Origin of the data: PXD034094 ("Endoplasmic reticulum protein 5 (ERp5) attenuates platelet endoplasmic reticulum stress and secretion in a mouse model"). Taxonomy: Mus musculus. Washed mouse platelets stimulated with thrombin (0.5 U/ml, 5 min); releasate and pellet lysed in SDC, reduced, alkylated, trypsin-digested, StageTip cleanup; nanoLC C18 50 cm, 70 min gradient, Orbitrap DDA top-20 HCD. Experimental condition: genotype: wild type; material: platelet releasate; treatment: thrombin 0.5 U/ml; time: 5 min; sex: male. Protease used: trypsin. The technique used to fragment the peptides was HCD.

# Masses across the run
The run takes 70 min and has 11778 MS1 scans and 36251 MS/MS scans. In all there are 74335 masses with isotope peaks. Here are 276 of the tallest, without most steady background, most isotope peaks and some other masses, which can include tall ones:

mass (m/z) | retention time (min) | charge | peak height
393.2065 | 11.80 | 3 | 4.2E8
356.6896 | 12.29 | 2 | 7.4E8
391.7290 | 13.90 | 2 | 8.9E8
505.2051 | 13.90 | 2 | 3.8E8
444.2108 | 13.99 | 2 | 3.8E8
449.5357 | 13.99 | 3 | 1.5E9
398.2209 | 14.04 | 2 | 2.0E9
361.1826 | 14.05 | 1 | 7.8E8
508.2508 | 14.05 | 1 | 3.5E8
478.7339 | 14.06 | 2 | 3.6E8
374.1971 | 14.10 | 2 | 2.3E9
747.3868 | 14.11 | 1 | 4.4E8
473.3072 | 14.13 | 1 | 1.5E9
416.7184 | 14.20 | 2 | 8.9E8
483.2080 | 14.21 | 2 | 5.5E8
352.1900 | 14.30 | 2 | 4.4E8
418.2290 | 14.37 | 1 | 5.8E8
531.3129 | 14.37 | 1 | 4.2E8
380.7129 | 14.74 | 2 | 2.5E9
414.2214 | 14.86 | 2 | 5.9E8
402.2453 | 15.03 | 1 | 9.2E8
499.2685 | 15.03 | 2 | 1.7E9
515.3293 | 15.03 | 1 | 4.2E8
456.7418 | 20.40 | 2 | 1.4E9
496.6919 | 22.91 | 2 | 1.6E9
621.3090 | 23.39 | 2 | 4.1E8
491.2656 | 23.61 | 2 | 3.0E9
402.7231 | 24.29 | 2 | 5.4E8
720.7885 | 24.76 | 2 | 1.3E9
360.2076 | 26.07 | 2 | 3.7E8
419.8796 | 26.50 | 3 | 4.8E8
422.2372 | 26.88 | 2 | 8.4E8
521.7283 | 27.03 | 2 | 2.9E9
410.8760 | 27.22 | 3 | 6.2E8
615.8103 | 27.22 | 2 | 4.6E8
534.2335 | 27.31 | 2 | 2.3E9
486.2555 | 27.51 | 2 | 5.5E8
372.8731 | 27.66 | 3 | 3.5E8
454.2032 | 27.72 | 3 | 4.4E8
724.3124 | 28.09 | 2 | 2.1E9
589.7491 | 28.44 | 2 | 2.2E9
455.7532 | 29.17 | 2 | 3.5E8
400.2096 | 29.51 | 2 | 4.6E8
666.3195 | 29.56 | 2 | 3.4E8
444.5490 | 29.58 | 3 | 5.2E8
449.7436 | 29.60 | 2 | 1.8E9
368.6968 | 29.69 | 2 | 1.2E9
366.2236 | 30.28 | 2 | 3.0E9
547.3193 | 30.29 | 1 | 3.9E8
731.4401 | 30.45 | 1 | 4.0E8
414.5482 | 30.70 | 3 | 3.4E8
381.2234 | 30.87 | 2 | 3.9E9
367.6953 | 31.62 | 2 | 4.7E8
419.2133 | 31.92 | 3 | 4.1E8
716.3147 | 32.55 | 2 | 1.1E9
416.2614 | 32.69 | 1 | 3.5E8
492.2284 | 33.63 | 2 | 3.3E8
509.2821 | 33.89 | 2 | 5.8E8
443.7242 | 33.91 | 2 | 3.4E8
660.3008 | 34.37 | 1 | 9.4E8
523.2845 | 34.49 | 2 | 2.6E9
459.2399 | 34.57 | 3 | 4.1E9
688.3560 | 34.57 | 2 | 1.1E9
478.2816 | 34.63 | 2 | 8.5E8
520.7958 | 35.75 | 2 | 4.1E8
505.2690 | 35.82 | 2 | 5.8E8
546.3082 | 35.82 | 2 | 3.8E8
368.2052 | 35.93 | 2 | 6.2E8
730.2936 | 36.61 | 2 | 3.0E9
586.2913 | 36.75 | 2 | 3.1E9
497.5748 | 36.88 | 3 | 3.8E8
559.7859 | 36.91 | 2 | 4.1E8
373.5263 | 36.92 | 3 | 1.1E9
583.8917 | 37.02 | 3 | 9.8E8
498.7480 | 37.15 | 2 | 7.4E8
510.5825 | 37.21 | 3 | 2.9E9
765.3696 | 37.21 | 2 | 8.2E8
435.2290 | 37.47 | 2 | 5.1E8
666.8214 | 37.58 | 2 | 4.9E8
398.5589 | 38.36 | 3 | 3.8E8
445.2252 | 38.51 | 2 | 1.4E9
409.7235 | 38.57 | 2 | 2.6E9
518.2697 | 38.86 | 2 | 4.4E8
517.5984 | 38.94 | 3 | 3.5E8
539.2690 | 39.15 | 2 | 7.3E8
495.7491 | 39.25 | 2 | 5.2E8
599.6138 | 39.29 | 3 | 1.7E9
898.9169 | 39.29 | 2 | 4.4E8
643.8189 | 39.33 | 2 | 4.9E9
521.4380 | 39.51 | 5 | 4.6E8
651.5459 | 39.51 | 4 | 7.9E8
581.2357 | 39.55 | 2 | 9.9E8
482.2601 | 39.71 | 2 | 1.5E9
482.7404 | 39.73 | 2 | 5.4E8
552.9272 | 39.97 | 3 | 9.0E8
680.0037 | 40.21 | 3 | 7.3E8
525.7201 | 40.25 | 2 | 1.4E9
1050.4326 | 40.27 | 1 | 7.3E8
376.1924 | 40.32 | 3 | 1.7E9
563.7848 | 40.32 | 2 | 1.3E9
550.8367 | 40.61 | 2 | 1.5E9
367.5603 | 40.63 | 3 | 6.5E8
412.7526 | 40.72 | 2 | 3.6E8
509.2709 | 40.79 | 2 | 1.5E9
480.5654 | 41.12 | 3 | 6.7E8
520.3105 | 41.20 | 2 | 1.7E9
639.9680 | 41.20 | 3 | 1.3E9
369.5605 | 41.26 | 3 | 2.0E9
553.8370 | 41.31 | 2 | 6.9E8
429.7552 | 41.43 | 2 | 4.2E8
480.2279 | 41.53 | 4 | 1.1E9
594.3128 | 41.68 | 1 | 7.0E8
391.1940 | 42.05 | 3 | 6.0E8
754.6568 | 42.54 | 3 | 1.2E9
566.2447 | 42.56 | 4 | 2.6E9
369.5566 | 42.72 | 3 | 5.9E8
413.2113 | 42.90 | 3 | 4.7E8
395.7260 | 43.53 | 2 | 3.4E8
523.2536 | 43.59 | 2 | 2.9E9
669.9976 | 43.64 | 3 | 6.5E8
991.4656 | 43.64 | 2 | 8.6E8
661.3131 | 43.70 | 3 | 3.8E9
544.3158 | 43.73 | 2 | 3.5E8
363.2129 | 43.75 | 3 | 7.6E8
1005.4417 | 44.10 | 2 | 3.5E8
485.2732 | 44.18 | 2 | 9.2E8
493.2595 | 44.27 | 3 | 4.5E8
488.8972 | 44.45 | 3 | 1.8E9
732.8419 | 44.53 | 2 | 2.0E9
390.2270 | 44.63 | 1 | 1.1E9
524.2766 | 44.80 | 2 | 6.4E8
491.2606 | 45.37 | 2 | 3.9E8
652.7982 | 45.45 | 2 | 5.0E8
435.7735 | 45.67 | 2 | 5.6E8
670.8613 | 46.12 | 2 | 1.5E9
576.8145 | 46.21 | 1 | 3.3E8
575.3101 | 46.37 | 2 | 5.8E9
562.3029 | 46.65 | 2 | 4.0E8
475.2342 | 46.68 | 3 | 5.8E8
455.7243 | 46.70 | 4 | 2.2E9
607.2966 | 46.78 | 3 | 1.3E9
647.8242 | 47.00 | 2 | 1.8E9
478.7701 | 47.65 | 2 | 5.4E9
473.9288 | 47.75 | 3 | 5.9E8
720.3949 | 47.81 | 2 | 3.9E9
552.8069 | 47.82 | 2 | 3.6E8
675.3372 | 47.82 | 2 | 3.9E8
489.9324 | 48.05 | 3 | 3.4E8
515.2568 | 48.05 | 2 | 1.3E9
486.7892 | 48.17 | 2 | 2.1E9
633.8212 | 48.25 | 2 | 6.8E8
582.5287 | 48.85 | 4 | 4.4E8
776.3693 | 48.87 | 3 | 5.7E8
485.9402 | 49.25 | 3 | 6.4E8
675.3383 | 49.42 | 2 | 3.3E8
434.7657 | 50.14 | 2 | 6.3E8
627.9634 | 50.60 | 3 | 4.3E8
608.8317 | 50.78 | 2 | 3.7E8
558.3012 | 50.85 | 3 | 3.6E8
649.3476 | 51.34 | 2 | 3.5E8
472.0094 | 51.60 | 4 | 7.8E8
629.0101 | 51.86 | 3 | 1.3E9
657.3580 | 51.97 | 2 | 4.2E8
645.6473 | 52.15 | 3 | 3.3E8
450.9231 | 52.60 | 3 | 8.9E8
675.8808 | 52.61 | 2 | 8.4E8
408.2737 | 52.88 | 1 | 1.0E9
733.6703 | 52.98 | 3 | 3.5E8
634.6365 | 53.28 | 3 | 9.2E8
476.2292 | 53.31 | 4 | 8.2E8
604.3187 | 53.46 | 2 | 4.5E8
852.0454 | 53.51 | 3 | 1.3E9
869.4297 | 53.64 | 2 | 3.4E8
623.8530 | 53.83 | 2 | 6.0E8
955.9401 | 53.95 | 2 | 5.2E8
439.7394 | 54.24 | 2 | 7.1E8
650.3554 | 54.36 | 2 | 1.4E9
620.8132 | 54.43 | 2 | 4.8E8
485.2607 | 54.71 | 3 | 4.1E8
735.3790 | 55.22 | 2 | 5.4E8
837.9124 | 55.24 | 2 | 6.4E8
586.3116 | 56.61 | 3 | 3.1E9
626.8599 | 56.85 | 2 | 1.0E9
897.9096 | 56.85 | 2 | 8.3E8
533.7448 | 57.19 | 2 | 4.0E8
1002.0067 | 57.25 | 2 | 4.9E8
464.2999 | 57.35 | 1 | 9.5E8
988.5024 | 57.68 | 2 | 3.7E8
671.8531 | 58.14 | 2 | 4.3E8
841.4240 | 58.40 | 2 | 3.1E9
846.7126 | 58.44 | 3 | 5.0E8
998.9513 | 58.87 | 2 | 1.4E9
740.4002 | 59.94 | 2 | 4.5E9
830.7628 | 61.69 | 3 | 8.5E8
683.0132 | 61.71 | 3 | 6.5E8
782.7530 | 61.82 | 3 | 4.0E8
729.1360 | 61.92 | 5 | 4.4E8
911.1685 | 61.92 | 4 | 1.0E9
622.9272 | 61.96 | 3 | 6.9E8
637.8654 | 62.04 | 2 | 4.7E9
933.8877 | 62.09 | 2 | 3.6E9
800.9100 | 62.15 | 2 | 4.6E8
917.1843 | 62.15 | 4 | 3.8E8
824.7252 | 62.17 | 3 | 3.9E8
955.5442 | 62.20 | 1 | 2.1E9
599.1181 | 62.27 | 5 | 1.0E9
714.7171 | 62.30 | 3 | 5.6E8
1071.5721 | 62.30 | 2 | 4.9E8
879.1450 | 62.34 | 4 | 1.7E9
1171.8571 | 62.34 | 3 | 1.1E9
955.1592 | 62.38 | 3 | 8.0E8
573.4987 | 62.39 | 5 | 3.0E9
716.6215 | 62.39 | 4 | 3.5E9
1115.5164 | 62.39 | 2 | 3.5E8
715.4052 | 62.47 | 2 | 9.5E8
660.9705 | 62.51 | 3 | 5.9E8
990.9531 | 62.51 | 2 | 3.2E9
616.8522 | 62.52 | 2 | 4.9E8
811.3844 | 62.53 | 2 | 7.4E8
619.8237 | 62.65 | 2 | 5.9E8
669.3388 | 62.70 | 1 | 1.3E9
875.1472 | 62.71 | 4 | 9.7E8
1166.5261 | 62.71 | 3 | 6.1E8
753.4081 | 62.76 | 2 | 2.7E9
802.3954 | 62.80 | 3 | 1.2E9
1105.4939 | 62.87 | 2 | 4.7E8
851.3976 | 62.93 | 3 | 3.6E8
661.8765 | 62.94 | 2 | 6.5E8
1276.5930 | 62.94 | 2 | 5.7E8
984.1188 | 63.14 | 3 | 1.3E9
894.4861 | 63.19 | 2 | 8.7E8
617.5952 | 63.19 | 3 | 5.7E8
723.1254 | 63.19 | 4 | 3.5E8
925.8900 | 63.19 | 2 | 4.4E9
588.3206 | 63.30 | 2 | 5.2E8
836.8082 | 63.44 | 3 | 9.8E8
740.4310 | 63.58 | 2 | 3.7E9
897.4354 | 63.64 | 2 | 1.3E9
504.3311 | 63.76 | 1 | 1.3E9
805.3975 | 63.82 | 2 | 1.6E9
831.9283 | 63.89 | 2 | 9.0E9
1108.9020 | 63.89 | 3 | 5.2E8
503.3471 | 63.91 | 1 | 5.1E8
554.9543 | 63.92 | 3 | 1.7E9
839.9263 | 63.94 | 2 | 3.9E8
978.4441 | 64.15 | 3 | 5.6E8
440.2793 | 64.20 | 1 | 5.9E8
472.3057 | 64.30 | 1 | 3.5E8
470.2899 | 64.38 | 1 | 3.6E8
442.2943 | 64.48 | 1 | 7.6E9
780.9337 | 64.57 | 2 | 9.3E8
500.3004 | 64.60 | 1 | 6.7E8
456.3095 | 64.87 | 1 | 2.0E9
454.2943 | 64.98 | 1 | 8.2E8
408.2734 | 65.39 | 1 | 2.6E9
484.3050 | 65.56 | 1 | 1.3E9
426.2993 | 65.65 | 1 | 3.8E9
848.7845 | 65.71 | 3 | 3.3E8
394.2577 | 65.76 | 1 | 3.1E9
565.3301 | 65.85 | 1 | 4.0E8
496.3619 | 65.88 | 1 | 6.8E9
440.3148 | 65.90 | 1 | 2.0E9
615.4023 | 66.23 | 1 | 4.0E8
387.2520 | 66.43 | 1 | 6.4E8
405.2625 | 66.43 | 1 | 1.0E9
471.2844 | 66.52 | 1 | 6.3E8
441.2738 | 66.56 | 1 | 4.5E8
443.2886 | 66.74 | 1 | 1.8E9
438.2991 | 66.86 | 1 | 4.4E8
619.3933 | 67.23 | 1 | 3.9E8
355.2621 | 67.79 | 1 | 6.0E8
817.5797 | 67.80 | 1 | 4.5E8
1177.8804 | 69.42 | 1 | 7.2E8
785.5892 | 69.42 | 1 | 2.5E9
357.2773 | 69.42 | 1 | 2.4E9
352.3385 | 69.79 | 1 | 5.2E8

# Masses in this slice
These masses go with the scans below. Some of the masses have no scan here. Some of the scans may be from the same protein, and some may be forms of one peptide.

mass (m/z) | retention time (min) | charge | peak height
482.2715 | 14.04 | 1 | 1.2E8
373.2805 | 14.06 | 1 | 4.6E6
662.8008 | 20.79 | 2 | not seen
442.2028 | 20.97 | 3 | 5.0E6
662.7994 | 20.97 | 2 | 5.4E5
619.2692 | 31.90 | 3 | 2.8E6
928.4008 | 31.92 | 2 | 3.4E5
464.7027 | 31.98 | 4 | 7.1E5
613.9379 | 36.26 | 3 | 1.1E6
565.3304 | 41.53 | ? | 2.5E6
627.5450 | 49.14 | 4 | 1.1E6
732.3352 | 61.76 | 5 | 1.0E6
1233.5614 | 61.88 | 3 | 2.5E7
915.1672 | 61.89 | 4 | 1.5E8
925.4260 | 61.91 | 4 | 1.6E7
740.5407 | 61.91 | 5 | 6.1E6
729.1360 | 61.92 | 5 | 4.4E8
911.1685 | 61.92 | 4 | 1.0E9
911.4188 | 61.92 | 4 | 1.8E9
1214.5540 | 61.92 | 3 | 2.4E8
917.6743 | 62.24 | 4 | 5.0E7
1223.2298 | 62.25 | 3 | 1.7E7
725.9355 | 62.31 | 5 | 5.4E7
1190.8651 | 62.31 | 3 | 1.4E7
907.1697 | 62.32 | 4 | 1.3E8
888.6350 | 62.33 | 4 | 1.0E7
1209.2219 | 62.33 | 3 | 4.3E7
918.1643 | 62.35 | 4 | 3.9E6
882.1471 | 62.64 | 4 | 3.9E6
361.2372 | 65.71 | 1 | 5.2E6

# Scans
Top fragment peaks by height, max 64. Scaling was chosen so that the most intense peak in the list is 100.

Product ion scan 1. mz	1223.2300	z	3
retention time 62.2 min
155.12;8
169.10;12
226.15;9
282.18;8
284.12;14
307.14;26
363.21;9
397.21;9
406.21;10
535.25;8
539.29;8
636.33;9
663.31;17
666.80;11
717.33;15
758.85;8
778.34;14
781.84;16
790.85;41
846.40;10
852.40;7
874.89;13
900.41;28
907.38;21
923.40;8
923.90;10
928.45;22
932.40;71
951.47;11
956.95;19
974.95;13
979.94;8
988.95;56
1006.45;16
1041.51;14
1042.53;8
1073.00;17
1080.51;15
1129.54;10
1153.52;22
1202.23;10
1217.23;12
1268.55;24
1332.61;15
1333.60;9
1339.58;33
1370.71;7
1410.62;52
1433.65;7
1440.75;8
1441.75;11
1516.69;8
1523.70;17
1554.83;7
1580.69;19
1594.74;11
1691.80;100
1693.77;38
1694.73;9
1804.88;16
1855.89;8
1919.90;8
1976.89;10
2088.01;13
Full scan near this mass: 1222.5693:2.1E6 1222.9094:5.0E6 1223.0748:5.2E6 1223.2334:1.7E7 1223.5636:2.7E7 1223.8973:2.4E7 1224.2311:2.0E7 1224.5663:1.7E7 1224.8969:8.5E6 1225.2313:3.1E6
Proposed peptides:
1. (+26)-KAHC(cam)LSEVEHDTM(ox)PADLPAIAADFVEDQEVC(cam)K [90%]
Labelled peaks:
ion	m/z
b1	155.12
int PA	169.10
b2	226.15
int LPA	282.18
int PAD	284.12
y2	307.14
b3	363.21
int PADL	397.21
y3	406.21
y4	535.25
int PAIAAD	539.29
b5	636.33
y5	663.31
b11++	666.80
b12++	717.33
y6	778.34
b13-H2O++	781.84
b13++	790.85
y15++	846.40
b7	852.40
b15++	874.89
y7	907.38
b16-H2O++	923.40
b16-NH3++	923.90
b16++	932.40
b8	951.47
b17-H2O++	979.94
b17++	988.95
y8	1006.45
b19++	1073.00
b9	1080.51
b20++	1129.54
y9	1153.52
p-H2O+++	1217.23
y10	1268.55
b11	1332.61
y11	1339.58
y12	1410.62
b12	1433.65
b13-CH4SO	1516.69
y13	1523.70
b13	1580.69
y14	1594.74
y15	1691.80
y16	1804.88
y17	1919.90
b17	1976.89
y19	2088.01

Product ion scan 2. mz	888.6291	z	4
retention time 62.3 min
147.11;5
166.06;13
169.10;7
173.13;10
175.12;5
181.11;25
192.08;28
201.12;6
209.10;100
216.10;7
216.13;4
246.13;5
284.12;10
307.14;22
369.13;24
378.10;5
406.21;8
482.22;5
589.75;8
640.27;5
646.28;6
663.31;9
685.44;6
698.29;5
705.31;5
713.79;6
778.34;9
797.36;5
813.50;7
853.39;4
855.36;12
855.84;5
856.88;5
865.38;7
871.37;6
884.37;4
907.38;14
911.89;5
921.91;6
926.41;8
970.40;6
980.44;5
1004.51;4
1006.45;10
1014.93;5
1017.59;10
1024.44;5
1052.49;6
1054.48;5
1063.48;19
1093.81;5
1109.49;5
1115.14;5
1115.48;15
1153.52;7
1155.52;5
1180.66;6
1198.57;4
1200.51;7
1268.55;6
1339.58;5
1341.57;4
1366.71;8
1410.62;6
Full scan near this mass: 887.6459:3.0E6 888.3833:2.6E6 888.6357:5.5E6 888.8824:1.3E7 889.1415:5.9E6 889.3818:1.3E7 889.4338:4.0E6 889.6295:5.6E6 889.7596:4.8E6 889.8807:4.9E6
Proposed peptides: no peptide assigned

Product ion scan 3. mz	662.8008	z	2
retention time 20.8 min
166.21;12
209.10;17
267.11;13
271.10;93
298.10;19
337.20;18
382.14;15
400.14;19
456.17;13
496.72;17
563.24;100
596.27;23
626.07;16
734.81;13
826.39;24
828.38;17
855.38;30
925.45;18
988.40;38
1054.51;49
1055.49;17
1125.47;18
Proposed peptides:
1. KAHC(cam)LSEVEHD [99%]
Labelled peaks:
ion	m/z
int AH	209.10
int EH	267.11
y2	271.10
int HC(cam)	298.10
b3	337.20
y3-H2O	382.14
y3	400.14
y9++	563.24
b10++	596.27
b7	826.39
y7	828.38
b8	925.45
y8	988.40
b9	1054.51
y9	1125.47

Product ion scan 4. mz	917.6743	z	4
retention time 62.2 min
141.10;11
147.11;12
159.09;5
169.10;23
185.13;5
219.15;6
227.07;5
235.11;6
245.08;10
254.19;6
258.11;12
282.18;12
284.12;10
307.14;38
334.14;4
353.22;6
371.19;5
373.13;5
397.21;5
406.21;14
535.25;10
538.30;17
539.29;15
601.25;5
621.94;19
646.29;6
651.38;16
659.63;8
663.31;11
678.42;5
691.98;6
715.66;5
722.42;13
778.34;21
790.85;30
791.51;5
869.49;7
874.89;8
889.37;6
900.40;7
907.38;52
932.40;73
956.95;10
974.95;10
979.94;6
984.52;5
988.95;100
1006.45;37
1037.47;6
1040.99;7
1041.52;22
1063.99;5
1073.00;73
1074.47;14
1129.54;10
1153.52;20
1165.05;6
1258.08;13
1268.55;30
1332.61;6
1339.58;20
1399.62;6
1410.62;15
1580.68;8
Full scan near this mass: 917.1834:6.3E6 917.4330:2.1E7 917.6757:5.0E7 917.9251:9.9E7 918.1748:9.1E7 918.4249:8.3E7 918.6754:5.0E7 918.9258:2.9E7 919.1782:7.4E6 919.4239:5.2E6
Same neutral mass and time as scan 1, whose y5, y6, y7, y8, y9, y10, y11 and y12 recur. So it is probably the same peptide, although on its own this scan gives no match.
Proposed peptides: unknown

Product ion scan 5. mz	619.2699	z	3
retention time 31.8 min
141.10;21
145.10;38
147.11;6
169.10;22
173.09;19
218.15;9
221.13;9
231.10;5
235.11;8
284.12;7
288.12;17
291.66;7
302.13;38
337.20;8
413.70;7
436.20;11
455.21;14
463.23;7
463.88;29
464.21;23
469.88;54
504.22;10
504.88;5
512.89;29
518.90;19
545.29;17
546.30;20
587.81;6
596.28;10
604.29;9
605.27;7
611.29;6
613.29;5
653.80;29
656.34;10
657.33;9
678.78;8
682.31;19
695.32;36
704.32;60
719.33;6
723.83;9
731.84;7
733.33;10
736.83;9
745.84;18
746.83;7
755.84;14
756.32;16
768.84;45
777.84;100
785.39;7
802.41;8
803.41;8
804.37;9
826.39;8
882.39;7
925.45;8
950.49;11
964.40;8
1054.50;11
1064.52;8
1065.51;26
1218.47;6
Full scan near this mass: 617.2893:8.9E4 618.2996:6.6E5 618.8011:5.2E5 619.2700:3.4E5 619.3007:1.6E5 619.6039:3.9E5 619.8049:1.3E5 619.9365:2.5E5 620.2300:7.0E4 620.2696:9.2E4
Against scan 3, this peptide measures about 531.20 Da heavier. Shared peaks include scan 3's b3, b7, b8, b9 and b10++.
Proposed peptides:
1. KAHC(cam)LSEVEHDTM(ox)PAD [99%]
Labelled peaks:
ion	m/z
y3-H2O	284.12
y3	302.13
b3	337.20
b7++	413.70
b8++	463.23
b10++	596.28
b11++	653.80
b12-H2O++	695.32
b12++	704.32
b13-H2O++	768.84
b13++	777.84
b7	826.39
b8	925.45
b9	1054.50

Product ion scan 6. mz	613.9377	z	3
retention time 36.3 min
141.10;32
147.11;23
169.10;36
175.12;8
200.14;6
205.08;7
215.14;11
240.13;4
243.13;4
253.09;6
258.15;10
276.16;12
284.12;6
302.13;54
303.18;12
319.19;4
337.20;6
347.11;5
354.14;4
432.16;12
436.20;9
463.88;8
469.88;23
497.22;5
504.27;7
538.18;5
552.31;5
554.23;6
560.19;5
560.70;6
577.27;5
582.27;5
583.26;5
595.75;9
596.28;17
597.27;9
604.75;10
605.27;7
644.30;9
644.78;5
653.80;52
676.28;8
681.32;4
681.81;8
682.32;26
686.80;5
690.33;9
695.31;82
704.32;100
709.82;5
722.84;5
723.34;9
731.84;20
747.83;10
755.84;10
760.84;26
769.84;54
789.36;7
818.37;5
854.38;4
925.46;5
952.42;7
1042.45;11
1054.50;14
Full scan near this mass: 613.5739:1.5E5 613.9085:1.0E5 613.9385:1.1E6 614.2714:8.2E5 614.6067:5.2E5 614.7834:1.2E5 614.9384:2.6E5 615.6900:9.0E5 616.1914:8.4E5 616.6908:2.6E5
Compared with scan 5, the neutral mass is about 16.00 Da lighter. Recurring here: scan 5's b3, b8, b9, b10++, b11++, b12++ and y3. Moved by the same mass, divided by the ion's charge: that scan's b13++ to 769.84.
Proposed peptides:
1. KAHC(cam)LSEVEHDTMPAD [99%]
Labelled peaks:
ion	m/z
int PA-CO	141.10
int PA	169.10
b2	200.14
y2	205.08
int HD	253.09
y3-H2O	284.12
y3	302.13
b3-H2O	319.19
b3	337.20
int HDT	354.14
b4	497.22
b10++	596.28
b11-H2O++	644.78
b11++	653.80
b12-H2O++	695.31
b12++	704.32
b13-H2O++	760.84
b13++	769.84
b14++	818.37
b8	925.46
b9	1054.50

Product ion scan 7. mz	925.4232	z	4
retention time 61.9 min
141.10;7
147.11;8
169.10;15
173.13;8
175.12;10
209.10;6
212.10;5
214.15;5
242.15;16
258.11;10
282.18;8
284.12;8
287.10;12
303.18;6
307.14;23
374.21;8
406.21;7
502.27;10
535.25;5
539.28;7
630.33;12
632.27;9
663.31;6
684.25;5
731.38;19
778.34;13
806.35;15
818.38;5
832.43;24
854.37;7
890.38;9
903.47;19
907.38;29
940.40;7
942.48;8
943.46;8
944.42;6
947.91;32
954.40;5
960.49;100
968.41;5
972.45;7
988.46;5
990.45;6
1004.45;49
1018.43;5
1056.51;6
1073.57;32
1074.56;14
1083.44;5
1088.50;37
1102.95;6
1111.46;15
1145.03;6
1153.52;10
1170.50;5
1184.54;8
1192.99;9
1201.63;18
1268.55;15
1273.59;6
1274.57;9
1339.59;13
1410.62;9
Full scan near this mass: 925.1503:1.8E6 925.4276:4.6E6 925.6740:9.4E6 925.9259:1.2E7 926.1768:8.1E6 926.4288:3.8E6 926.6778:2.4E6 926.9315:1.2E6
Proposed peptides:
1. KAH(cam)C(cam)LSEVEHDTM(ox)PADLPAIAADFVEDQEVC(cam)K [25%]
2. KAHC(cam)LSEVEH(cam)DTM(ox)PADLPAIAADFVEDQEVC(cam)K [25%]
3. K(cam)AHC(cam)LSEVEHDTM(ox)PADLPAIAADFVEDQEVC(cam)K [10%]
4. (cam)-KAHC(cam)LSEVEHDTM(ox)PADLPAIAADFVEDQEVC(cam)K [5%]
5. something else [35%]
Localization is not certain.
Labelled peaks under the best match:
ion	m/z
y1	147.11
int AAD	258.11
int LPA	282.18
int PAD	284.12
y2	307.14
y3	406.21
y4	535.25
int PAIAAD	539.28
b16+++	632.27
y5	663.31
y6	778.34
b13++	806.35
y7	907.38
b16++	947.91
b17++	1004.45
b19++	1088.50
b20++	1145.03
y9	1153.52
y10	1268.55
b23++	1273.59
y11	1339.59
y12	1410.62

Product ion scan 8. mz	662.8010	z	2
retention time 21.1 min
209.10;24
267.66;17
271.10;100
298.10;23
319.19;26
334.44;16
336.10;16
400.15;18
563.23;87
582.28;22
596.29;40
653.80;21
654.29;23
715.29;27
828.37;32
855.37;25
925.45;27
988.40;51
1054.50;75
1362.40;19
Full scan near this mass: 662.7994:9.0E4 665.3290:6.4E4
Same precursor as scan 3 and at about the same time. The peaks in common include that scan's b8, b9, b10++, y2, y3, y7, y8 and y9++.
Proposed peptides:
1. KAHC(cam)LSEVEHD [99%]
Labelled peaks:
ion	m/z
int AH	209.10
y2	271.10
int HC(cam)	298.10
b3-H2O	319.19
y3	400.15
y9++	563.23
b10++	596.29
p-H2O++	653.80
p-NH3++	654.29
y6	715.29
y7	828.37
b8	925.45
y8	988.40
b9	1054.50

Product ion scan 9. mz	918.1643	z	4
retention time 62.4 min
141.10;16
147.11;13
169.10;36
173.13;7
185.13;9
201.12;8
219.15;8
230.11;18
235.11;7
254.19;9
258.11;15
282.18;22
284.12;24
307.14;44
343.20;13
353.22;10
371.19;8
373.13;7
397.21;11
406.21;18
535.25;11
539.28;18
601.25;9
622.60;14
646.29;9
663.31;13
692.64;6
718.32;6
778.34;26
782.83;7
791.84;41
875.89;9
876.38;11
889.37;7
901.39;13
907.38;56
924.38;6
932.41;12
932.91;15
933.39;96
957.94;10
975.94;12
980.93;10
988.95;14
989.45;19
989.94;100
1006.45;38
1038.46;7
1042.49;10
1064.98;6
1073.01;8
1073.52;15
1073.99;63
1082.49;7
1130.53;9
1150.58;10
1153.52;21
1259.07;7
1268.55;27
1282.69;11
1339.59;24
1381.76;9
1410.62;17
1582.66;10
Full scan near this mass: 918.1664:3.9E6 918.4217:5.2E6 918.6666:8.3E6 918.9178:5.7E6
Proposed peptides:
1. KAHC(cam)LS(fo)EVEHDTM(ox)PADLPAIAADFVEDQEVC(cam)K [45%]
2. (fo)-KAHC(cam)LSEVEHDTM(ox)PADLPAIAADFVEDQEVC(cam)K [15%]
3. KAHC(cam)LSEVEHDT(fo)M(ox)PADLPAIAADFVEDQEVC(cam)K [5%]
4. K(fo)AHC(cam)LSEVEHDTM(ox)PADLPAIAADFVEDQEVC(cam)K [5%]
5. something else [30%]
Localization is not certain.
Labelled peaks under the best match:
ion	m/z
int PA-CO	141.10
y1	147.11
int PA	169.10
int AI	185.13
int QE-CO	230.11
int QE	258.11
int LPA	282.18
int PAD	284.12
y2	307.14
int PAIA	353.22
int IAAD	371.19
int EDQ	373.13
int PADL	397.21
y3	406.21
y4	535.25
int PAIAAD	539.28
b16+++	622.60
y5-NH3	646.29
y5	663.31
b18+++	692.64
b12++	718.32
y6	778.34
b13-H2O++	782.83
b13++	791.84
b15++	875.89
b15++ isotope	876.38
y7-H2O	889.37
y7	907.38
b16-H2O++	924.38
b16++	933.39
b17-H2O++	980.93
b17++	989.94
y8	1006.45
b18++	1038.46
b19-H2O++	1064.98
b19++	1073.99
b9	1082.49
b20++	1130.53
y9	1153.52
b23++	1259.07
y10	1268.55
y11	1339.59
y12	1410.62
b13	1582.66

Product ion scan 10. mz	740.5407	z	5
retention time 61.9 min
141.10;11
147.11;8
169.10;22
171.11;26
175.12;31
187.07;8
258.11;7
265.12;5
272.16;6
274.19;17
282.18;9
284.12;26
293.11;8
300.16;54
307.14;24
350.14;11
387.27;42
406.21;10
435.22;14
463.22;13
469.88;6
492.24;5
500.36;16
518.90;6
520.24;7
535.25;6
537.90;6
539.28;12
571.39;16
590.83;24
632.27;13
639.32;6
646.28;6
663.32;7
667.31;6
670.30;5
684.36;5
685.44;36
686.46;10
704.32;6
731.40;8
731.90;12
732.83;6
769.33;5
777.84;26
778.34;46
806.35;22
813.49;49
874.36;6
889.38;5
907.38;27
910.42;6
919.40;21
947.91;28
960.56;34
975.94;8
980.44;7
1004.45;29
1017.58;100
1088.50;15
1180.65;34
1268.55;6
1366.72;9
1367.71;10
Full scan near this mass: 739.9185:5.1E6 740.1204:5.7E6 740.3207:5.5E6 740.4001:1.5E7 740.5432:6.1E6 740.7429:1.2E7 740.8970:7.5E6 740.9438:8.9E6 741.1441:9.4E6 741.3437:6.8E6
Proposed peptides:
1. KAH(cam)C(cam)LSEVEHDTM(ox)PADLPAIAADFVEDQEVC(cam)K [10%]
2. KAHC(cam)LSEVEH(cam)DTM(ox)PADLPAIAADFVEDQEVC(cam)K [10%]
3. something else [80%]
Localization is not certain.
Labelled peaks under the best match:
ion	m/z
y1	147.11
int AAD	258.11
int LPA	282.18
int PAD	284.12
int ADL	300.16
y2	307.14
y3	406.21
y4	535.25
b13+++	537.90
int PAIAAD	539.28
b16+++	632.27
y5-NH3	646.28
y5	663.32
y11++	670.30
b12++	732.83
y6	778.34
b13++	806.35
y7-H2O	889.38
y7	907.38
b16++	947.91
b17++	1004.45
b19++	1088.50
y10	1268.55

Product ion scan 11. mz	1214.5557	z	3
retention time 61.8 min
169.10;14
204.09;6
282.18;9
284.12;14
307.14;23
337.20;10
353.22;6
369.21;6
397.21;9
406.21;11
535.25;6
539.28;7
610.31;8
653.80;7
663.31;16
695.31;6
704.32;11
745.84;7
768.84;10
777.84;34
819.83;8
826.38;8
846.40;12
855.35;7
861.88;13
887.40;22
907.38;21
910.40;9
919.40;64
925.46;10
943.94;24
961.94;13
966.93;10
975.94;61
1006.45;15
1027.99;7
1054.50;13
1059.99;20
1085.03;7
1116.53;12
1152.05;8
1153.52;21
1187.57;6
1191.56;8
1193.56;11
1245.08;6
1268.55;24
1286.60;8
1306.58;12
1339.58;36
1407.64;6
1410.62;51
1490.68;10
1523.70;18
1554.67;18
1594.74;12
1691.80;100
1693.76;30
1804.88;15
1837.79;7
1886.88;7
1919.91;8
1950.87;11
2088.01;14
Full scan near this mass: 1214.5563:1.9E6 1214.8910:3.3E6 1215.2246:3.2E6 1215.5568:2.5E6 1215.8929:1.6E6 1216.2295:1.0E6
Against scan 1, the neutral mass is about 26.02 Da lighter. Recurring here: scan 1's y12, y13, y14, y15, y15++, y16, y17 and y19. Shifted by that mass: that scan's b3 to 337.20, b5 to 610.31, b8 to 925.46, b9 to 1054.50, b11 to 1306.58.
Proposed peptides:
1. KAHC(cam)LSEVEHDTM(ox)PADLPAIAADFVEDQEVC(cam)K [99%]
Labelled peaks:
ion	m/z
int PA	169.10
int LPA	282.18
int PAD	284.12
y2	307.14
b3	337.20
int PAIA	353.22
int PADL	397.21
y3	406.21
y4	535.25
int PAIAAD	539.28
b5	610.31
b11++	653.80
y5	663.31
b12-H2O++	695.31
b12++	704.32
b13-H2O++	768.84
b13++	777.84
y15++	846.40
b15++	861.88
y7	907.38
b16-H2O++	910.40
b16++	919.40
b8	925.46
b17-H2O++	966.93
b17++	975.94
y8	1006.45
b9	1054.50
b19++	1059.99
b20++	1116.53
b21++	1152.05
y9	1153.52
b22++	1187.57
b10	1191.56
b23++	1245.08
y10	1268.55
b11	1306.58
y11	1339.58
b12	1407.64
y12	1410.62
b13-CH4SO	1490.68
y13	1523.70
b13	1554.67
y14	1594.74
y15	1691.80
y16	1804.88
b16	1837.79
b17-CH4SO	1886.88
y17	1919.91
b17	1950.87
y19	2088.01

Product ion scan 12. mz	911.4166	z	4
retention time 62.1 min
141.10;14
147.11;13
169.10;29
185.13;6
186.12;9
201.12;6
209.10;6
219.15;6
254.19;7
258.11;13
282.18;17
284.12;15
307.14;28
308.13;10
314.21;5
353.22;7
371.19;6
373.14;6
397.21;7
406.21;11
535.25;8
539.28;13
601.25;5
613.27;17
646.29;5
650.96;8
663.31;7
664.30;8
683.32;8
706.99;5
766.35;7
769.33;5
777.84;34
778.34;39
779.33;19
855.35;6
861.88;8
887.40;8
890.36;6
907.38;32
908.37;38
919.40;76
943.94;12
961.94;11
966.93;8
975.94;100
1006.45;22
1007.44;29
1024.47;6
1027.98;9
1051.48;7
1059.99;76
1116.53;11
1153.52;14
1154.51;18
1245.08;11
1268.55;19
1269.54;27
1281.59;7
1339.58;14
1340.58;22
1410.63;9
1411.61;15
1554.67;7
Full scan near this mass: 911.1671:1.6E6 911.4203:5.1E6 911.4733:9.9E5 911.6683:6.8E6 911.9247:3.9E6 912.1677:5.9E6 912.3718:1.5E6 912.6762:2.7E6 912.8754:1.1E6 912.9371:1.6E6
Against scan 11, the neutral mass is about 0.99 Da heavier. The peaks in common include that scan's b16++, b17++, b19++, b20++, b23++, y2, y3 and y4. Shifted by that mass: that scan's y5 to 664.30, y7 to 908.37, y8 to 1007.44, y9 to 1154.51, y10 to 1269.54.
Proposed peptides:
1. KAHC(cam)LSEVEHDTM(ox)PADLPAIAADFVEDQ(deam)EVC(cam)K [80%]
2. KAHC(cam)LSEVEHDTM(ox)PADLPAIAADFVEDQEVC(cam)K selected as M+1 [5%]
3. KAHC(cam)LSEVEH(ox)DTMPADLPAIAADFVEDQ(deam)EVC(cam)K [5%]
4. KAH(ox)C(cam)LSEVEHDTMPADLPAIAADFVEDQ(deam)EVC(cam)K [5%]
Labelled peaks under the best match:
ion	m/z
int PA-CO	141.10
y1	147.11
int PA	169.10
int AI	185.13
int LS	201.12
int AH	209.10
int AAD	258.11
int LPA	282.18
int PAD	284.12
y2	307.14
int PAIA	353.22
int IAAD	371.19
int PADL	397.21
y3	406.21
y4	535.25
int PAIAAD	539.28
b16+++	613.27
y5-H2O	646.29
b17+++	650.96
y5	664.30
b18+++	683.32
b19+++	706.99
b13-NH3++	769.33
b13++	777.84
b13++ isotope	778.34
y6	779.33
b15++	861.88
y7-H2O	890.36
y7	908.37
b16++	919.40
b17-H2O++	966.93
b17++	975.94
y8	1007.44
b18++	1024.47
b19-NH3++	1051.48
b19++	1059.99
b20++	1116.53
y9	1154.51
b23++	1245.08
y10	1269.54
y11	1340.58
y12	1411.61
b13	1554.67

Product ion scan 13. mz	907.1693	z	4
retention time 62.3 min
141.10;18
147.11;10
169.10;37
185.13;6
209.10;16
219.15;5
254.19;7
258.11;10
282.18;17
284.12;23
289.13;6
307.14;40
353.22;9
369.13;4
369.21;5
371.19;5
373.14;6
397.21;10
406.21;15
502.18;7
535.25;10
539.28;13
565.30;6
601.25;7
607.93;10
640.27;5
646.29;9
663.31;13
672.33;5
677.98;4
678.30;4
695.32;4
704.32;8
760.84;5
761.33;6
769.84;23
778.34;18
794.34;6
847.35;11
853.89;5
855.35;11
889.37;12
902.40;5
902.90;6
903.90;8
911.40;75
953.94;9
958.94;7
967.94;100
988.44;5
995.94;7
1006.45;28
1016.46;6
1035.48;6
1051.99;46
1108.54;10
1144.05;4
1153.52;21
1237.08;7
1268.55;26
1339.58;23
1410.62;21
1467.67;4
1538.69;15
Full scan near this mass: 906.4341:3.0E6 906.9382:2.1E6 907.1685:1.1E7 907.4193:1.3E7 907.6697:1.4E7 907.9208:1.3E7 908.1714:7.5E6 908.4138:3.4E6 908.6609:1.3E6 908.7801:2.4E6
Compared with scan 11, this peptide measures about 16.00 Da lighter. Recurring here: that scan's y3, y4, y5, y8, y9, y10, y11 and y12. Shifted by that mass, divided by the ion's charge: scan 11's b13 to 1538.69, b13++ to 769.84, b15++ to 853.89, b16++ to 911.40, b17++ to 967.94.
Proposed peptides:
1. KAHC(cam)LSEVEHDTMPADLPAIAADFVEDQEVC(cam)K [99%]
Labelled peaks:
ion	m/z
int PA-CO	141.10
y1	147.11
int PA	169.10
int AI	185.13
int AH	209.10
int QE	258.11
int LPA	282.18
int PAD	284.12
y2-H2O	289.13
y2	307.14
int PAIA	353.22
int AHC(cam)	369.13
int IAAD	371.19
int EDQ	373.14
int PADL	397.21
y3	406.21
int EDQE	502.18
y4	535.25
int PAIAAD	539.28
int PADLPA	565.30
b16+++	607.93
y5-NH3	646.29
y5	663.31
b18+++	677.98
b12-H2O++	695.32
b12++	704.32
b13-H2O++	760.84
b13-NH3++	761.33
b13++	769.84
y6	778.34
b15++	853.89
y7-H2O	889.37
b16++	911.40
b17-H2O++	958.94
b17++	967.94
y8	1006.45
b18++	1016.46
b19++	1051.99
b21++	1144.05
y9	1153.52
b23++	1237.08
y10	1268.55
y11	1339.58
y12	1410.62
b13	1538.69

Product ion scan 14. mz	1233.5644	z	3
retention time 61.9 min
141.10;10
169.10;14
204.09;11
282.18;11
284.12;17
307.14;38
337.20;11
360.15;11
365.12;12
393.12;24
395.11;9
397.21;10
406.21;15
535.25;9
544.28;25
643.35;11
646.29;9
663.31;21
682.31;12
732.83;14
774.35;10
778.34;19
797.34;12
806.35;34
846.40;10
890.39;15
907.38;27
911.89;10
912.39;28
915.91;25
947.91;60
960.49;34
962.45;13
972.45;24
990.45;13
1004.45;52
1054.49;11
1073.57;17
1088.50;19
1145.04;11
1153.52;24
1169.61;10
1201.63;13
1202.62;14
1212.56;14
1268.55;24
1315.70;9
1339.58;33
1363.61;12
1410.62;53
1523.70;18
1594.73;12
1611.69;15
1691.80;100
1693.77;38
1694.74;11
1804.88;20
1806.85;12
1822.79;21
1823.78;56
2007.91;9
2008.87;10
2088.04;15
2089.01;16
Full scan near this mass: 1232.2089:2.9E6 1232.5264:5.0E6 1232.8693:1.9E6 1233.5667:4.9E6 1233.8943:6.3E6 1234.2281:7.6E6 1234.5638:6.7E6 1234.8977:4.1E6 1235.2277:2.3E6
Proposed peptides: no peptide assigned

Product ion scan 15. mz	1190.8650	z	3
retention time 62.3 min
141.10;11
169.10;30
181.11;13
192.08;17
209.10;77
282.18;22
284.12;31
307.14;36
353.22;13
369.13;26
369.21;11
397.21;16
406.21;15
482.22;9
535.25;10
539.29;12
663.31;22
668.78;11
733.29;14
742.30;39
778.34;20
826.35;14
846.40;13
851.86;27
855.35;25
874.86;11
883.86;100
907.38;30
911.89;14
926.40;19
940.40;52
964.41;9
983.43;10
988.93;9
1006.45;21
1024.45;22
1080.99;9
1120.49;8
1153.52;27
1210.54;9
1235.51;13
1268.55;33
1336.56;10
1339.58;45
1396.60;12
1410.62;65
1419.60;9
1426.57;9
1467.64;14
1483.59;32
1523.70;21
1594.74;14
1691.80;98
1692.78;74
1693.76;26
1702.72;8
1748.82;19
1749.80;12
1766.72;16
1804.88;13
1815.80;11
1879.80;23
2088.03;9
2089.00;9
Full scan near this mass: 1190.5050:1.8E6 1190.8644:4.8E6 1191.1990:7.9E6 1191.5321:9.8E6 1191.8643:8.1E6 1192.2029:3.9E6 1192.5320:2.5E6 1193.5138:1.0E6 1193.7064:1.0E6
Relative to scan 11, this peptide measures about 71.07 Da lighter. Recurring here: scan 11's y10, y11, y12, y13, y14, y15, y15++ and y16. Shifted by that mass, divided by the ion's charge: scan 11's b10 to 1120.49 (b9 here), b11 to 1235.51 (b10 here), b12 to 1336.56 (b11 here), b12++ to 668.78 (b11++ here), b13 to 1483.59 (b12 here).
Proposed peptides:
1. AHC(cam)LSEVEH(cam)DTM(ox)PADLPAIAADFVEDQEVC(cam)K [55%]
2. AHC(cam)LSE(cam)VEHDTM(ox)PADLPAIAADFVEDQEVC(cam)K [10%]
3. AHC(cam)LSEVE(cam)HDTM(ox)PADLPAIAADFVEDQEVC(cam)K [10%]
4. something else [25%]
Localization is not certain.
Labelled peaks under the best match:
ion	m/z
int PA-CO	141.10
int PA	169.10
a2	181.11
b2	209.10
int LPA	282.18
int PAD	284.12
y2	307.14
int PAIA	353.22
b3	369.13
int PADL	397.21
y3	406.21
b4	482.22
y4	535.25
int PAIAAD	539.29
y5	663.31
b11++	668.78
b12-H2O++	733.29
b12++	742.30
y6	778.34
b14++	826.35
y15++	846.40
b15-H2O++	874.86
b15++	883.86
y7	907.38
b8	926.40
b16++	940.40
b17++	988.93
y8	1006.45
b18++	1024.45
b19++	1080.99
b9	1120.49
y9	1153.52
b10	1235.51
y10	1268.55
b11	1336.56
y11	1339.58
y12	1410.62
b12-CH4SO	1419.60
b12	1483.59
y13	1523.70
y14	1594.74
y15	1691.80
b15-CH4SO	1702.72
b15	1766.72
y16	1804.88
b16-CH4SO	1815.80
b16	1879.80

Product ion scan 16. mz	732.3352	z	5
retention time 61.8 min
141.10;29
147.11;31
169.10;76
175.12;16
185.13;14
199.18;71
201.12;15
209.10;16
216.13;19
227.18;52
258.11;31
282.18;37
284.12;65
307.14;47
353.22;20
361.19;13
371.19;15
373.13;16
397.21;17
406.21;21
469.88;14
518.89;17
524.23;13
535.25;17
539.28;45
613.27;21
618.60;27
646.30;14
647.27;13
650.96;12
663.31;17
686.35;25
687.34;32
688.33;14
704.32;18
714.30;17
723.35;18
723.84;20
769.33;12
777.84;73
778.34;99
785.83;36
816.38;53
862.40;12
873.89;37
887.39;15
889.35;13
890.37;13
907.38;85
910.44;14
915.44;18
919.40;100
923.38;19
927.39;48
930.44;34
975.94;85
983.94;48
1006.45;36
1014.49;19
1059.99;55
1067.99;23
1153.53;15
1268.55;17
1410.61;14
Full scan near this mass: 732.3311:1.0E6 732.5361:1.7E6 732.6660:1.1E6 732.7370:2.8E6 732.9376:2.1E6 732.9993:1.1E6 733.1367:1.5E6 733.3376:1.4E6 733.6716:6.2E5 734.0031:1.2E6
Proposed peptides:
1. KAHC(cam)LSEVEHDTM(ox)PADLP(ox)AIAADFVEDQEVC(cam)K [35%]
2. KAHC(cam)LSEVEHDTM(ox)P(ox)ADLPAIAADFVEDQEVC(cam)K [25%]
3. something else [40%]
Localization is not certain.
Labelled peaks under the best match:
ion	m/z
int PA-CO	141.10
y1	147.11
int PA	169.10
int AI	185.13
int LS	201.12
int AH	209.10
int QE	258.11
int PAD	284.12
y2	307.14
int IAAD	371.19
int EDQ	373.13
int PADL	397.21
y3	406.21
b12+++	469.88
b13+++	518.89
y4	535.25
b16+++	613.27
b17+++	650.96
y5	663.31
b12++	704.32
b13++	777.84
y6	778.34
y7	907.38
b16++	919.40
b17++	975.94
y8	1006.45
b19++	1067.99
y9	1153.53
y10	1268.55
y12	1410.61

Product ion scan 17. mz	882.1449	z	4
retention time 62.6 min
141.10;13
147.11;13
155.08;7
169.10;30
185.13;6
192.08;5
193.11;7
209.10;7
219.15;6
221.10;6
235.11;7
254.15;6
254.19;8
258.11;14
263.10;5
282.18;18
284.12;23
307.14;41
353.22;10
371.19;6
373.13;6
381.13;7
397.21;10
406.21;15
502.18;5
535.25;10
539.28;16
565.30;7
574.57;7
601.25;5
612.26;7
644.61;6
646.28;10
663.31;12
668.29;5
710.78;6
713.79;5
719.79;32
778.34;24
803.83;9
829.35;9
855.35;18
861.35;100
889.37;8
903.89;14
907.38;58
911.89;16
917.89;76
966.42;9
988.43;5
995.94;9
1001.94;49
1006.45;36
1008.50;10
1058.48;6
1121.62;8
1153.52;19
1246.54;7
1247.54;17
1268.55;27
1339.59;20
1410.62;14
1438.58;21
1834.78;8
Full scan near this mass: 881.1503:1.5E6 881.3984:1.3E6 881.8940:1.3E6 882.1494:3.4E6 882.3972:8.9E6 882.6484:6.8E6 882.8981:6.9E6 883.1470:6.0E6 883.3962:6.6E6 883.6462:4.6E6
Proposed peptides:
1. AHC(cam)LS(fo)EVEHDTMPADLPAIAADFVEDQEVC(cam)K [45%]
2. AHC(cam)LSEVEHDT(fo)MPADLPAIAADFVEDQEVC(cam)K [35%]
3. something else [20%]
Localization is not certain.
Labelled peaks under the best match:
ion	m/z
int PA-CO	141.10
y1	147.11
int PA	169.10
int AI	185.13
b2	209.10
int DF-CO	235.11
int QE	258.11
int DF	263.10
int LPA	282.18
int PAD	284.12
y2	307.14
int PAIA	353.22
int IAAD	371.19
int EDQ	373.13
int PADL	397.21
y3	406.21
int EDQE	502.18
y4	535.25
int PAIAAD	539.28
int PADLPA	565.30
b15+++	574.57
b16+++	612.26
b17+++	644.61
y5-NH3	646.28
y5	663.31
b18+++	668.29
b12-H2O++	710.78
b12++	719.79
y6	778.34
b14++	803.83
b15++	861.35
y7-H2O	889.37
y7	907.38
b16++	917.89
b17++	966.42
y8-H2O	988.43
b18++	1001.94
y8	1006.45
b19++	1058.48
y9	1153.52
y10	1268.55
y11	1339.59
y12	1410.62
b12	1438.58
b16	1834.78

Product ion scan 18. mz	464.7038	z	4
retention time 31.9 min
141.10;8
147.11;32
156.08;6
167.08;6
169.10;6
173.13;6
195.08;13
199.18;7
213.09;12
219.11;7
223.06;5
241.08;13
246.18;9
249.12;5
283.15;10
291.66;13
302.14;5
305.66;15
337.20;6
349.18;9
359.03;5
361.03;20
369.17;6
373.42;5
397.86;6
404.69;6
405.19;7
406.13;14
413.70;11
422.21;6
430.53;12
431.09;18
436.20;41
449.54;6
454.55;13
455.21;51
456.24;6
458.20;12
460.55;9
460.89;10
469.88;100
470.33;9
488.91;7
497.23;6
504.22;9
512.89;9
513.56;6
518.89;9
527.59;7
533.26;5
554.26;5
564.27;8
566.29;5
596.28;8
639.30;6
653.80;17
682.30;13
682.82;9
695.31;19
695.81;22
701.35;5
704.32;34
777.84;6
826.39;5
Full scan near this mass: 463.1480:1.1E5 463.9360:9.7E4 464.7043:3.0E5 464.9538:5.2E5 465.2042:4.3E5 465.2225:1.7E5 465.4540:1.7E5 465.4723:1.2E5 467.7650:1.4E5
Same neutral mass as scan 5, in a different charge state and at about the same time. Recurring here: scan 5's b3, b7, b7++, b10++, b11++, b12++, b13++ and y3.
Proposed peptides:
1. KAHC(cam)LSEVEHDTM(ox)PAD [99%]
Labelled peaks:
ion	m/z
int PA-CO	141.10
int PA	169.10
b4++	249.12
y3	302.14
b5++	305.66
b3	337.20
b6++	349.18
b10+++	397.86
b7-H2O++	404.69
b7-NH3++	405.19
b7++	413.70
b11+++	436.20
b12+++	469.88
b4	497.23
b13+++	518.89
b10++	596.28
b11++	653.80
b12-H2O++	695.31
b12-NH3++	695.81
b12++	704.32
b13++	777.84
b7	826.39

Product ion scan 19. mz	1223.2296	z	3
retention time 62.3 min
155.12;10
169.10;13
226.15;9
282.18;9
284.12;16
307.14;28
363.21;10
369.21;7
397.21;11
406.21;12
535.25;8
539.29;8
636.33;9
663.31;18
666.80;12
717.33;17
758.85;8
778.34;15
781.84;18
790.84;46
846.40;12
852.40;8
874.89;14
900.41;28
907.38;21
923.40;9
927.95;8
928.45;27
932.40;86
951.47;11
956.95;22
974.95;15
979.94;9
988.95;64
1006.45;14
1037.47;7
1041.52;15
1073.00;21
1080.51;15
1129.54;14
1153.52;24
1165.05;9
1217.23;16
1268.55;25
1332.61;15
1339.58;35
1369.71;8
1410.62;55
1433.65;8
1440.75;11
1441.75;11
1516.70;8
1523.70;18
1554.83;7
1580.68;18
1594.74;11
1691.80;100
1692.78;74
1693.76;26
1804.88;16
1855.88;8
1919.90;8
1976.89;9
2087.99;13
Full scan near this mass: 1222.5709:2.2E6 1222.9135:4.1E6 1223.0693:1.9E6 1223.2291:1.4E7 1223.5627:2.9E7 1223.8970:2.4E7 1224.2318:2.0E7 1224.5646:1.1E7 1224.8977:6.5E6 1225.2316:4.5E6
The same precursor as scan 1 and at about the same time. The peaks in common include that scan's y12, y13, y14, y15, y15++, y16, y17 and y19.
Proposed peptides:
1. (+26)-KAHC(cam)LSEVEHDTM(ox)PADLPAIAADFVEDQEVC(cam)K [90%]
Labelled peaks:
ion	m/z
b1	155.12
int PA	169.10
b2	226.15
int LPA	282.18
int PAD	284.12
y2	307.14
b3	363.21
int PADL	397.21
y3	406.21
y4	535.25
int PAIAAD	539.29
b5	636.33
y5	663.31
b11++	666.80
b12++	717.33
y6	778.34
b13-H2O++	781.84
b13++	790.84
y15++	846.40
b7	852.40
b15++	874.89
y7	907.38
b16-H2O++	923.40
b16++	932.40
b8	951.47
b17-H2O++	979.94
b17++	988.95
y8	1006.45
b18++	1037.47
b19++	1073.00
b9	1080.51
b20++	1129.54
y9	1153.52
b21++	1165.05
p-H2O+++	1217.23
y10	1268.55
b11	1332.61
y11	1339.58
y12	1410.62
b12	1433.65
y13	1523.70
b13	1580.68
y14	1594.74
y15	1691.80
y16	1804.88
y17	1919.90
b17	1976.89
y19	2087.99

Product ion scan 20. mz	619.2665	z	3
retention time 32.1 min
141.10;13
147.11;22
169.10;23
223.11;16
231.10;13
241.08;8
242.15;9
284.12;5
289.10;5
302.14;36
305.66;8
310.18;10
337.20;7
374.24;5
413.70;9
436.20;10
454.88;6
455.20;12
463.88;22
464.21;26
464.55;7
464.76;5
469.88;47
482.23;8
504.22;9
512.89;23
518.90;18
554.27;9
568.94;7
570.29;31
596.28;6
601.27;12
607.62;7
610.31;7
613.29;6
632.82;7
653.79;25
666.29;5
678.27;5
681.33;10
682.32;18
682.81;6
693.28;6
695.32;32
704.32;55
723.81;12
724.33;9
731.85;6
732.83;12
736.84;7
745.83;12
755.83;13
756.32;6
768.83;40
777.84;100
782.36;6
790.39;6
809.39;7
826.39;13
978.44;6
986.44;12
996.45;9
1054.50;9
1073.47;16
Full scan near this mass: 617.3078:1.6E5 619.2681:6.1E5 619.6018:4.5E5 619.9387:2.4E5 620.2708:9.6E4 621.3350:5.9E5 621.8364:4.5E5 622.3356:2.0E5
Same neutral mass as scan 18, in a different charge state and at about the same time. Shared peaks include scan 18's b5++, b7, b7++, b10++, b11++, b12++, b13++ and y3.
Proposed peptides:
1. KAHC(cam)LSEVEHDTM(ox)PAD [99%]
Labelled peaks:
ion	m/z
y3-H2O	284.12
y3	302.14
b5++	305.66
b3	337.20
b7++	413.70
b10++	596.28
b11++	653.79
b12-H2O++	695.32
b12++	704.32
b13-H2O++	768.83
b13++	777.84
b7	826.39
b9	1054.50

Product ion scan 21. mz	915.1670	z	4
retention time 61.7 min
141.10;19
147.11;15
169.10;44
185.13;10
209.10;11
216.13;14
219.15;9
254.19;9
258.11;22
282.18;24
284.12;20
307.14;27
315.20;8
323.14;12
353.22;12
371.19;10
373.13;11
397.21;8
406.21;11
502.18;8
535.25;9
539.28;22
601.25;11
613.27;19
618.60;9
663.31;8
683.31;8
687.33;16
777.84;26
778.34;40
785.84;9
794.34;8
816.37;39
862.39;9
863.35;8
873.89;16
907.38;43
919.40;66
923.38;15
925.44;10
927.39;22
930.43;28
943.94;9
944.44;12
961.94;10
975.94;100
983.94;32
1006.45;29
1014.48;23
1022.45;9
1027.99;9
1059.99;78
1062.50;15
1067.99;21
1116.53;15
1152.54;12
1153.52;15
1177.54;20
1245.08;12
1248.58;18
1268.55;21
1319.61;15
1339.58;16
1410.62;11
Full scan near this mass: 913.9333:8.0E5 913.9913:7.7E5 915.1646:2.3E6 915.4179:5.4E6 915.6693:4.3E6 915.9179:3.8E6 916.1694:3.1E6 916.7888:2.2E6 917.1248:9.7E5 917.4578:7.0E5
Relative to scan 13, the neutral mass is about 31.99 Da heavier. Recurring here: that scan's y4, y5, y6, y8, y9, y10, y11 and y12. Moved by the same mass, divided by the ion's charge: scan 13's b13++ to 785.84, b16++ to 927.39, b16+++ to 618.60, b17++ to 983.94, b19++ to 1067.99.
Proposed peptides:
1. KAHC(cam)LSEVEHDTM(diox)PADLPAIAADFVEDQEVC(cam)K [80%]
2. something else [20%]
Labelled peaks:
ion	m/z
y1	147.11
int AAD	258.11
int LPA	282.18
int PAD	284.12
y2	307.14
int PAIA	353.22
int IAAD	371.19
int EDQ	373.13
int PADL	397.21
y3	406.21
int EDQE	502.18
y4	535.25
int PAIAAD	539.28
b16+++	618.60
y5	663.31
y6	778.34
b13++	785.84
y7	907.38
b16++	927.39
b17++	983.94
y8	1006.45
b19++	1067.99
y9	1153.52
y10	1268.55
y11	1339.58
y12	1410.62

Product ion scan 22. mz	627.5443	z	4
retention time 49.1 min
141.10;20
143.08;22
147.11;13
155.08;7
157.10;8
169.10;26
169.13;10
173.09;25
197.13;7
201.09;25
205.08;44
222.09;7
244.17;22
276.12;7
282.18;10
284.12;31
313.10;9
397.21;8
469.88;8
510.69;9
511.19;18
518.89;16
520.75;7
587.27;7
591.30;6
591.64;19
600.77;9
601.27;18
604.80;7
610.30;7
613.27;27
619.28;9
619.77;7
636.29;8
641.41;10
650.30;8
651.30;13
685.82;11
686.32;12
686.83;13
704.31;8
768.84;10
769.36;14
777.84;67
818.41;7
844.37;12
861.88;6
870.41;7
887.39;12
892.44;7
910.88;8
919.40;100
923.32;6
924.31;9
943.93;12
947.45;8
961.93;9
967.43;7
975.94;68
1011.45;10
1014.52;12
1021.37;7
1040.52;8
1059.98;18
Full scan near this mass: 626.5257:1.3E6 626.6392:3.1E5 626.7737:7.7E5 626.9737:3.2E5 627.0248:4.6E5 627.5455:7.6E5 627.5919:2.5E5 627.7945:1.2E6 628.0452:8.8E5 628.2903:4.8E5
Against scan 18, the neutral mass is about 651.36 Da heavier. The peaks in common include scan 18's b12++, b12+++, b13++ and b13+++.
Proposed peptides:
1. KAHC(cam)LSEVEHDTM(ox)PADLPAIAAD [85%]
2. something else [15%]
Labelled peaks:
ion	m/z
int PA-CO	141.10
int AA	143.08
int PA	169.10
y2	205.08
y3	276.12
int LPA	282.18
int PAD	284.12
int PADL	397.21
b12+++	469.88
b13+++	518.89
b16+++	613.27
b12++	704.31
b13-H2O++	768.84
b13++	777.84
b15++	861.88
b16-NH3++	910.88
b16++	919.40
b17-NH3++	967.43
b17++	975.94
b19++	1059.98

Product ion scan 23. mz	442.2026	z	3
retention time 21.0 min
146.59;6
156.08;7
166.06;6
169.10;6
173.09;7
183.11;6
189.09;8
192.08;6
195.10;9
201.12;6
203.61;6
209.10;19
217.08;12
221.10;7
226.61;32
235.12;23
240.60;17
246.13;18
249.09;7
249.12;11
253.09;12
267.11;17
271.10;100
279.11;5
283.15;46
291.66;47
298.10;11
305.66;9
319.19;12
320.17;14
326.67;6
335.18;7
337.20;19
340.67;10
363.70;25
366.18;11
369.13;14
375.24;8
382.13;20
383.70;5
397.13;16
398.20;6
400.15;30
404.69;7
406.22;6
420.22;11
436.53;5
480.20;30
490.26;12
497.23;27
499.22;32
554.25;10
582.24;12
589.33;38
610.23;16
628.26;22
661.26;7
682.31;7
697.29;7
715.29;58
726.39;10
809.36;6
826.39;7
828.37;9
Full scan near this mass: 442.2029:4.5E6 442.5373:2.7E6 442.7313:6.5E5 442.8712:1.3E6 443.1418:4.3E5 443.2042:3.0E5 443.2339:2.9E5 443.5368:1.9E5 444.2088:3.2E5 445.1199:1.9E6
The same neutral mass as scan 3, at another charge and at about the same time. Recurring here: that scan's b3, b7, y2, y3 and y7.
Proposed peptides:
1. KAHC(cam)LSEVEHD [99%]
Labelled peaks:
ion	m/z
b3++	169.10
b2-NH3	183.11
int SE-CO	189.09
int LS	201.12
int AH	209.10
int SE	217.08
b4-NH3++	240.60
y2-H2O	253.09
int EH	267.11
y2	271.10
int HC(cam)	298.10
b5++	305.66
b3-H2O	319.19
b3-NH3	320.17
b3	337.20
b6-NH3++	340.67
int VEH	366.18
int AHC(cam)	369.13
y3-H2O	382.13
y3	400.15
b7-H2O++	404.69
p-NH3+++	436.53
b4-NH3	480.20
b4	497.23
y4	499.22
y5	628.26
y6-H2O	697.29
y6	715.29
b7-NH3	809.36
b7	826.39
y7	828.37

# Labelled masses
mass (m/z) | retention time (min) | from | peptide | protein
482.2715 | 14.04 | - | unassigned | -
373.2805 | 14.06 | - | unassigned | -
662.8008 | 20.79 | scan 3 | KAHC(cam)LSEVEHD | Alb
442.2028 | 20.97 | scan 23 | KAHC(cam)LSEVEHD | Alb
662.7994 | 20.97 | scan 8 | KAHC(cam)LSEVEHD | Alb
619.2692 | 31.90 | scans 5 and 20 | KAHC(cam)LSEVEHDTM(ox)PAD | Alb
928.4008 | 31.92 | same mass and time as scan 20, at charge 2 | KAHC(cam)LSEVEHDTM(ox)PAD | Alb
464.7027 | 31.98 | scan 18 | KAHC(cam)LSEVEHDTM(ox)PAD | Alb
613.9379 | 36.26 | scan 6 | KAHC(cam)LSEVEHDTMPAD | Alb
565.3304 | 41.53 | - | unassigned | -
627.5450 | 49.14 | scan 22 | KAHC(cam)LSEVEHDTM(ox)PADLPAIAAD | Alb
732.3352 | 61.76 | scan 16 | KAHC(cam)LSEVEHDTM(ox)PADLP(ox)AIAADFVEDQEVC(cam)K (only a guess) | Alb, if the peptide is right
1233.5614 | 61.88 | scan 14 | unassigned | -
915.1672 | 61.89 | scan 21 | KAHC(cam)LSEVEHDTM(diox)PADLPAIAADFVEDQEVC(cam)K (uncertain) | Alb, if the peptide is right
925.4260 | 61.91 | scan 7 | KAH(cam)C(cam)LSEVEHDTM(ox)PADLPAIAADFVEDQEVC(cam)K (only a guess) | Alb, if the peptide is right
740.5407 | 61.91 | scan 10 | KAH(cam)C(cam)LSEVEHDTM(ox)PADLPAIAADFVEDQEVC(cam)K (only a guess) | Alb, if the peptide is right
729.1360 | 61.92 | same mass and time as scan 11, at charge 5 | KAHC(cam)LSEVEHDTM(ox)PADLPAIAADFVEDQEVC(cam)K | Alb
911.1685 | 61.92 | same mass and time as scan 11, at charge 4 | KAHC(cam)LSEVEHDTM(ox)PADLPAIAADFVEDQEVC(cam)K | Alb
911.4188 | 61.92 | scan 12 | KAHC(cam)LSEVEHDTM(ox)PADLPAIAADFVEDQ(deam)EVC(cam)K (modification uncertain) | Alb
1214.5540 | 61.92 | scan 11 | KAHC(cam)LSEVEHDTM(ox)PADLPAIAADFVEDQEVC(cam)K | Alb
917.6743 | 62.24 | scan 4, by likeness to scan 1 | (+26)-KAHC(cam)LSEVEHDTM(ox)PADLPAIAADFVEDQEVC(cam)K | Alb
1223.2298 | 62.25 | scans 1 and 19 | (+26)-KAHC(cam)LSEVEHDTM(ox)PADLPAIAADFVEDQEVC(cam)K | Alb
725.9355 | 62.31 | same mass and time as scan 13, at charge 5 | KAHC(cam)LSEVEHDTMPADLPAIAADFVEDQEVC(cam)K | Alb
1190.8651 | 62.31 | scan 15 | AHC(cam)LSEVEH(cam)DTM(ox)PADLPAIAADFVEDQEVC(cam)K (uncertain) | Alb, if the peptide is right
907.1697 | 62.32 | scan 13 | KAHC(cam)LSEVEHDTMPADLPAIAADFVEDQEVC(cam)K | Alb
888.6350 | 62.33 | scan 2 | unassigned | -
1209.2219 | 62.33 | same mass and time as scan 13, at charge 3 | KAHC(cam)LSEVEHDTMPADLPAIAADFVEDQEVC(cam)K | Alb
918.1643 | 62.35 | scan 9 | KAHC(cam)LS(fo)EVEHDTM(ox)PADLPAIAADFVEDQEVC(cam)K (only a guess) | Alb, if the peptide is right
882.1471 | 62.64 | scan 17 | AHC(cam)LS(fo)EVEHDTMPADLPAIAADFVEDQEVC(cam)K (site uncertain) | Alb
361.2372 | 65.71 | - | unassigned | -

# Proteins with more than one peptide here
- Scans 1, 3, 5, 6, 8, 11, 12, 13, 17, 18, 19, 20, 22 and 23: 5 peptides of Albumin (Alb, P07724). These scans cover residues 310-341 of its 608 residues. Scans 7, 9, 10, 15, 16 and 21 may belong here too.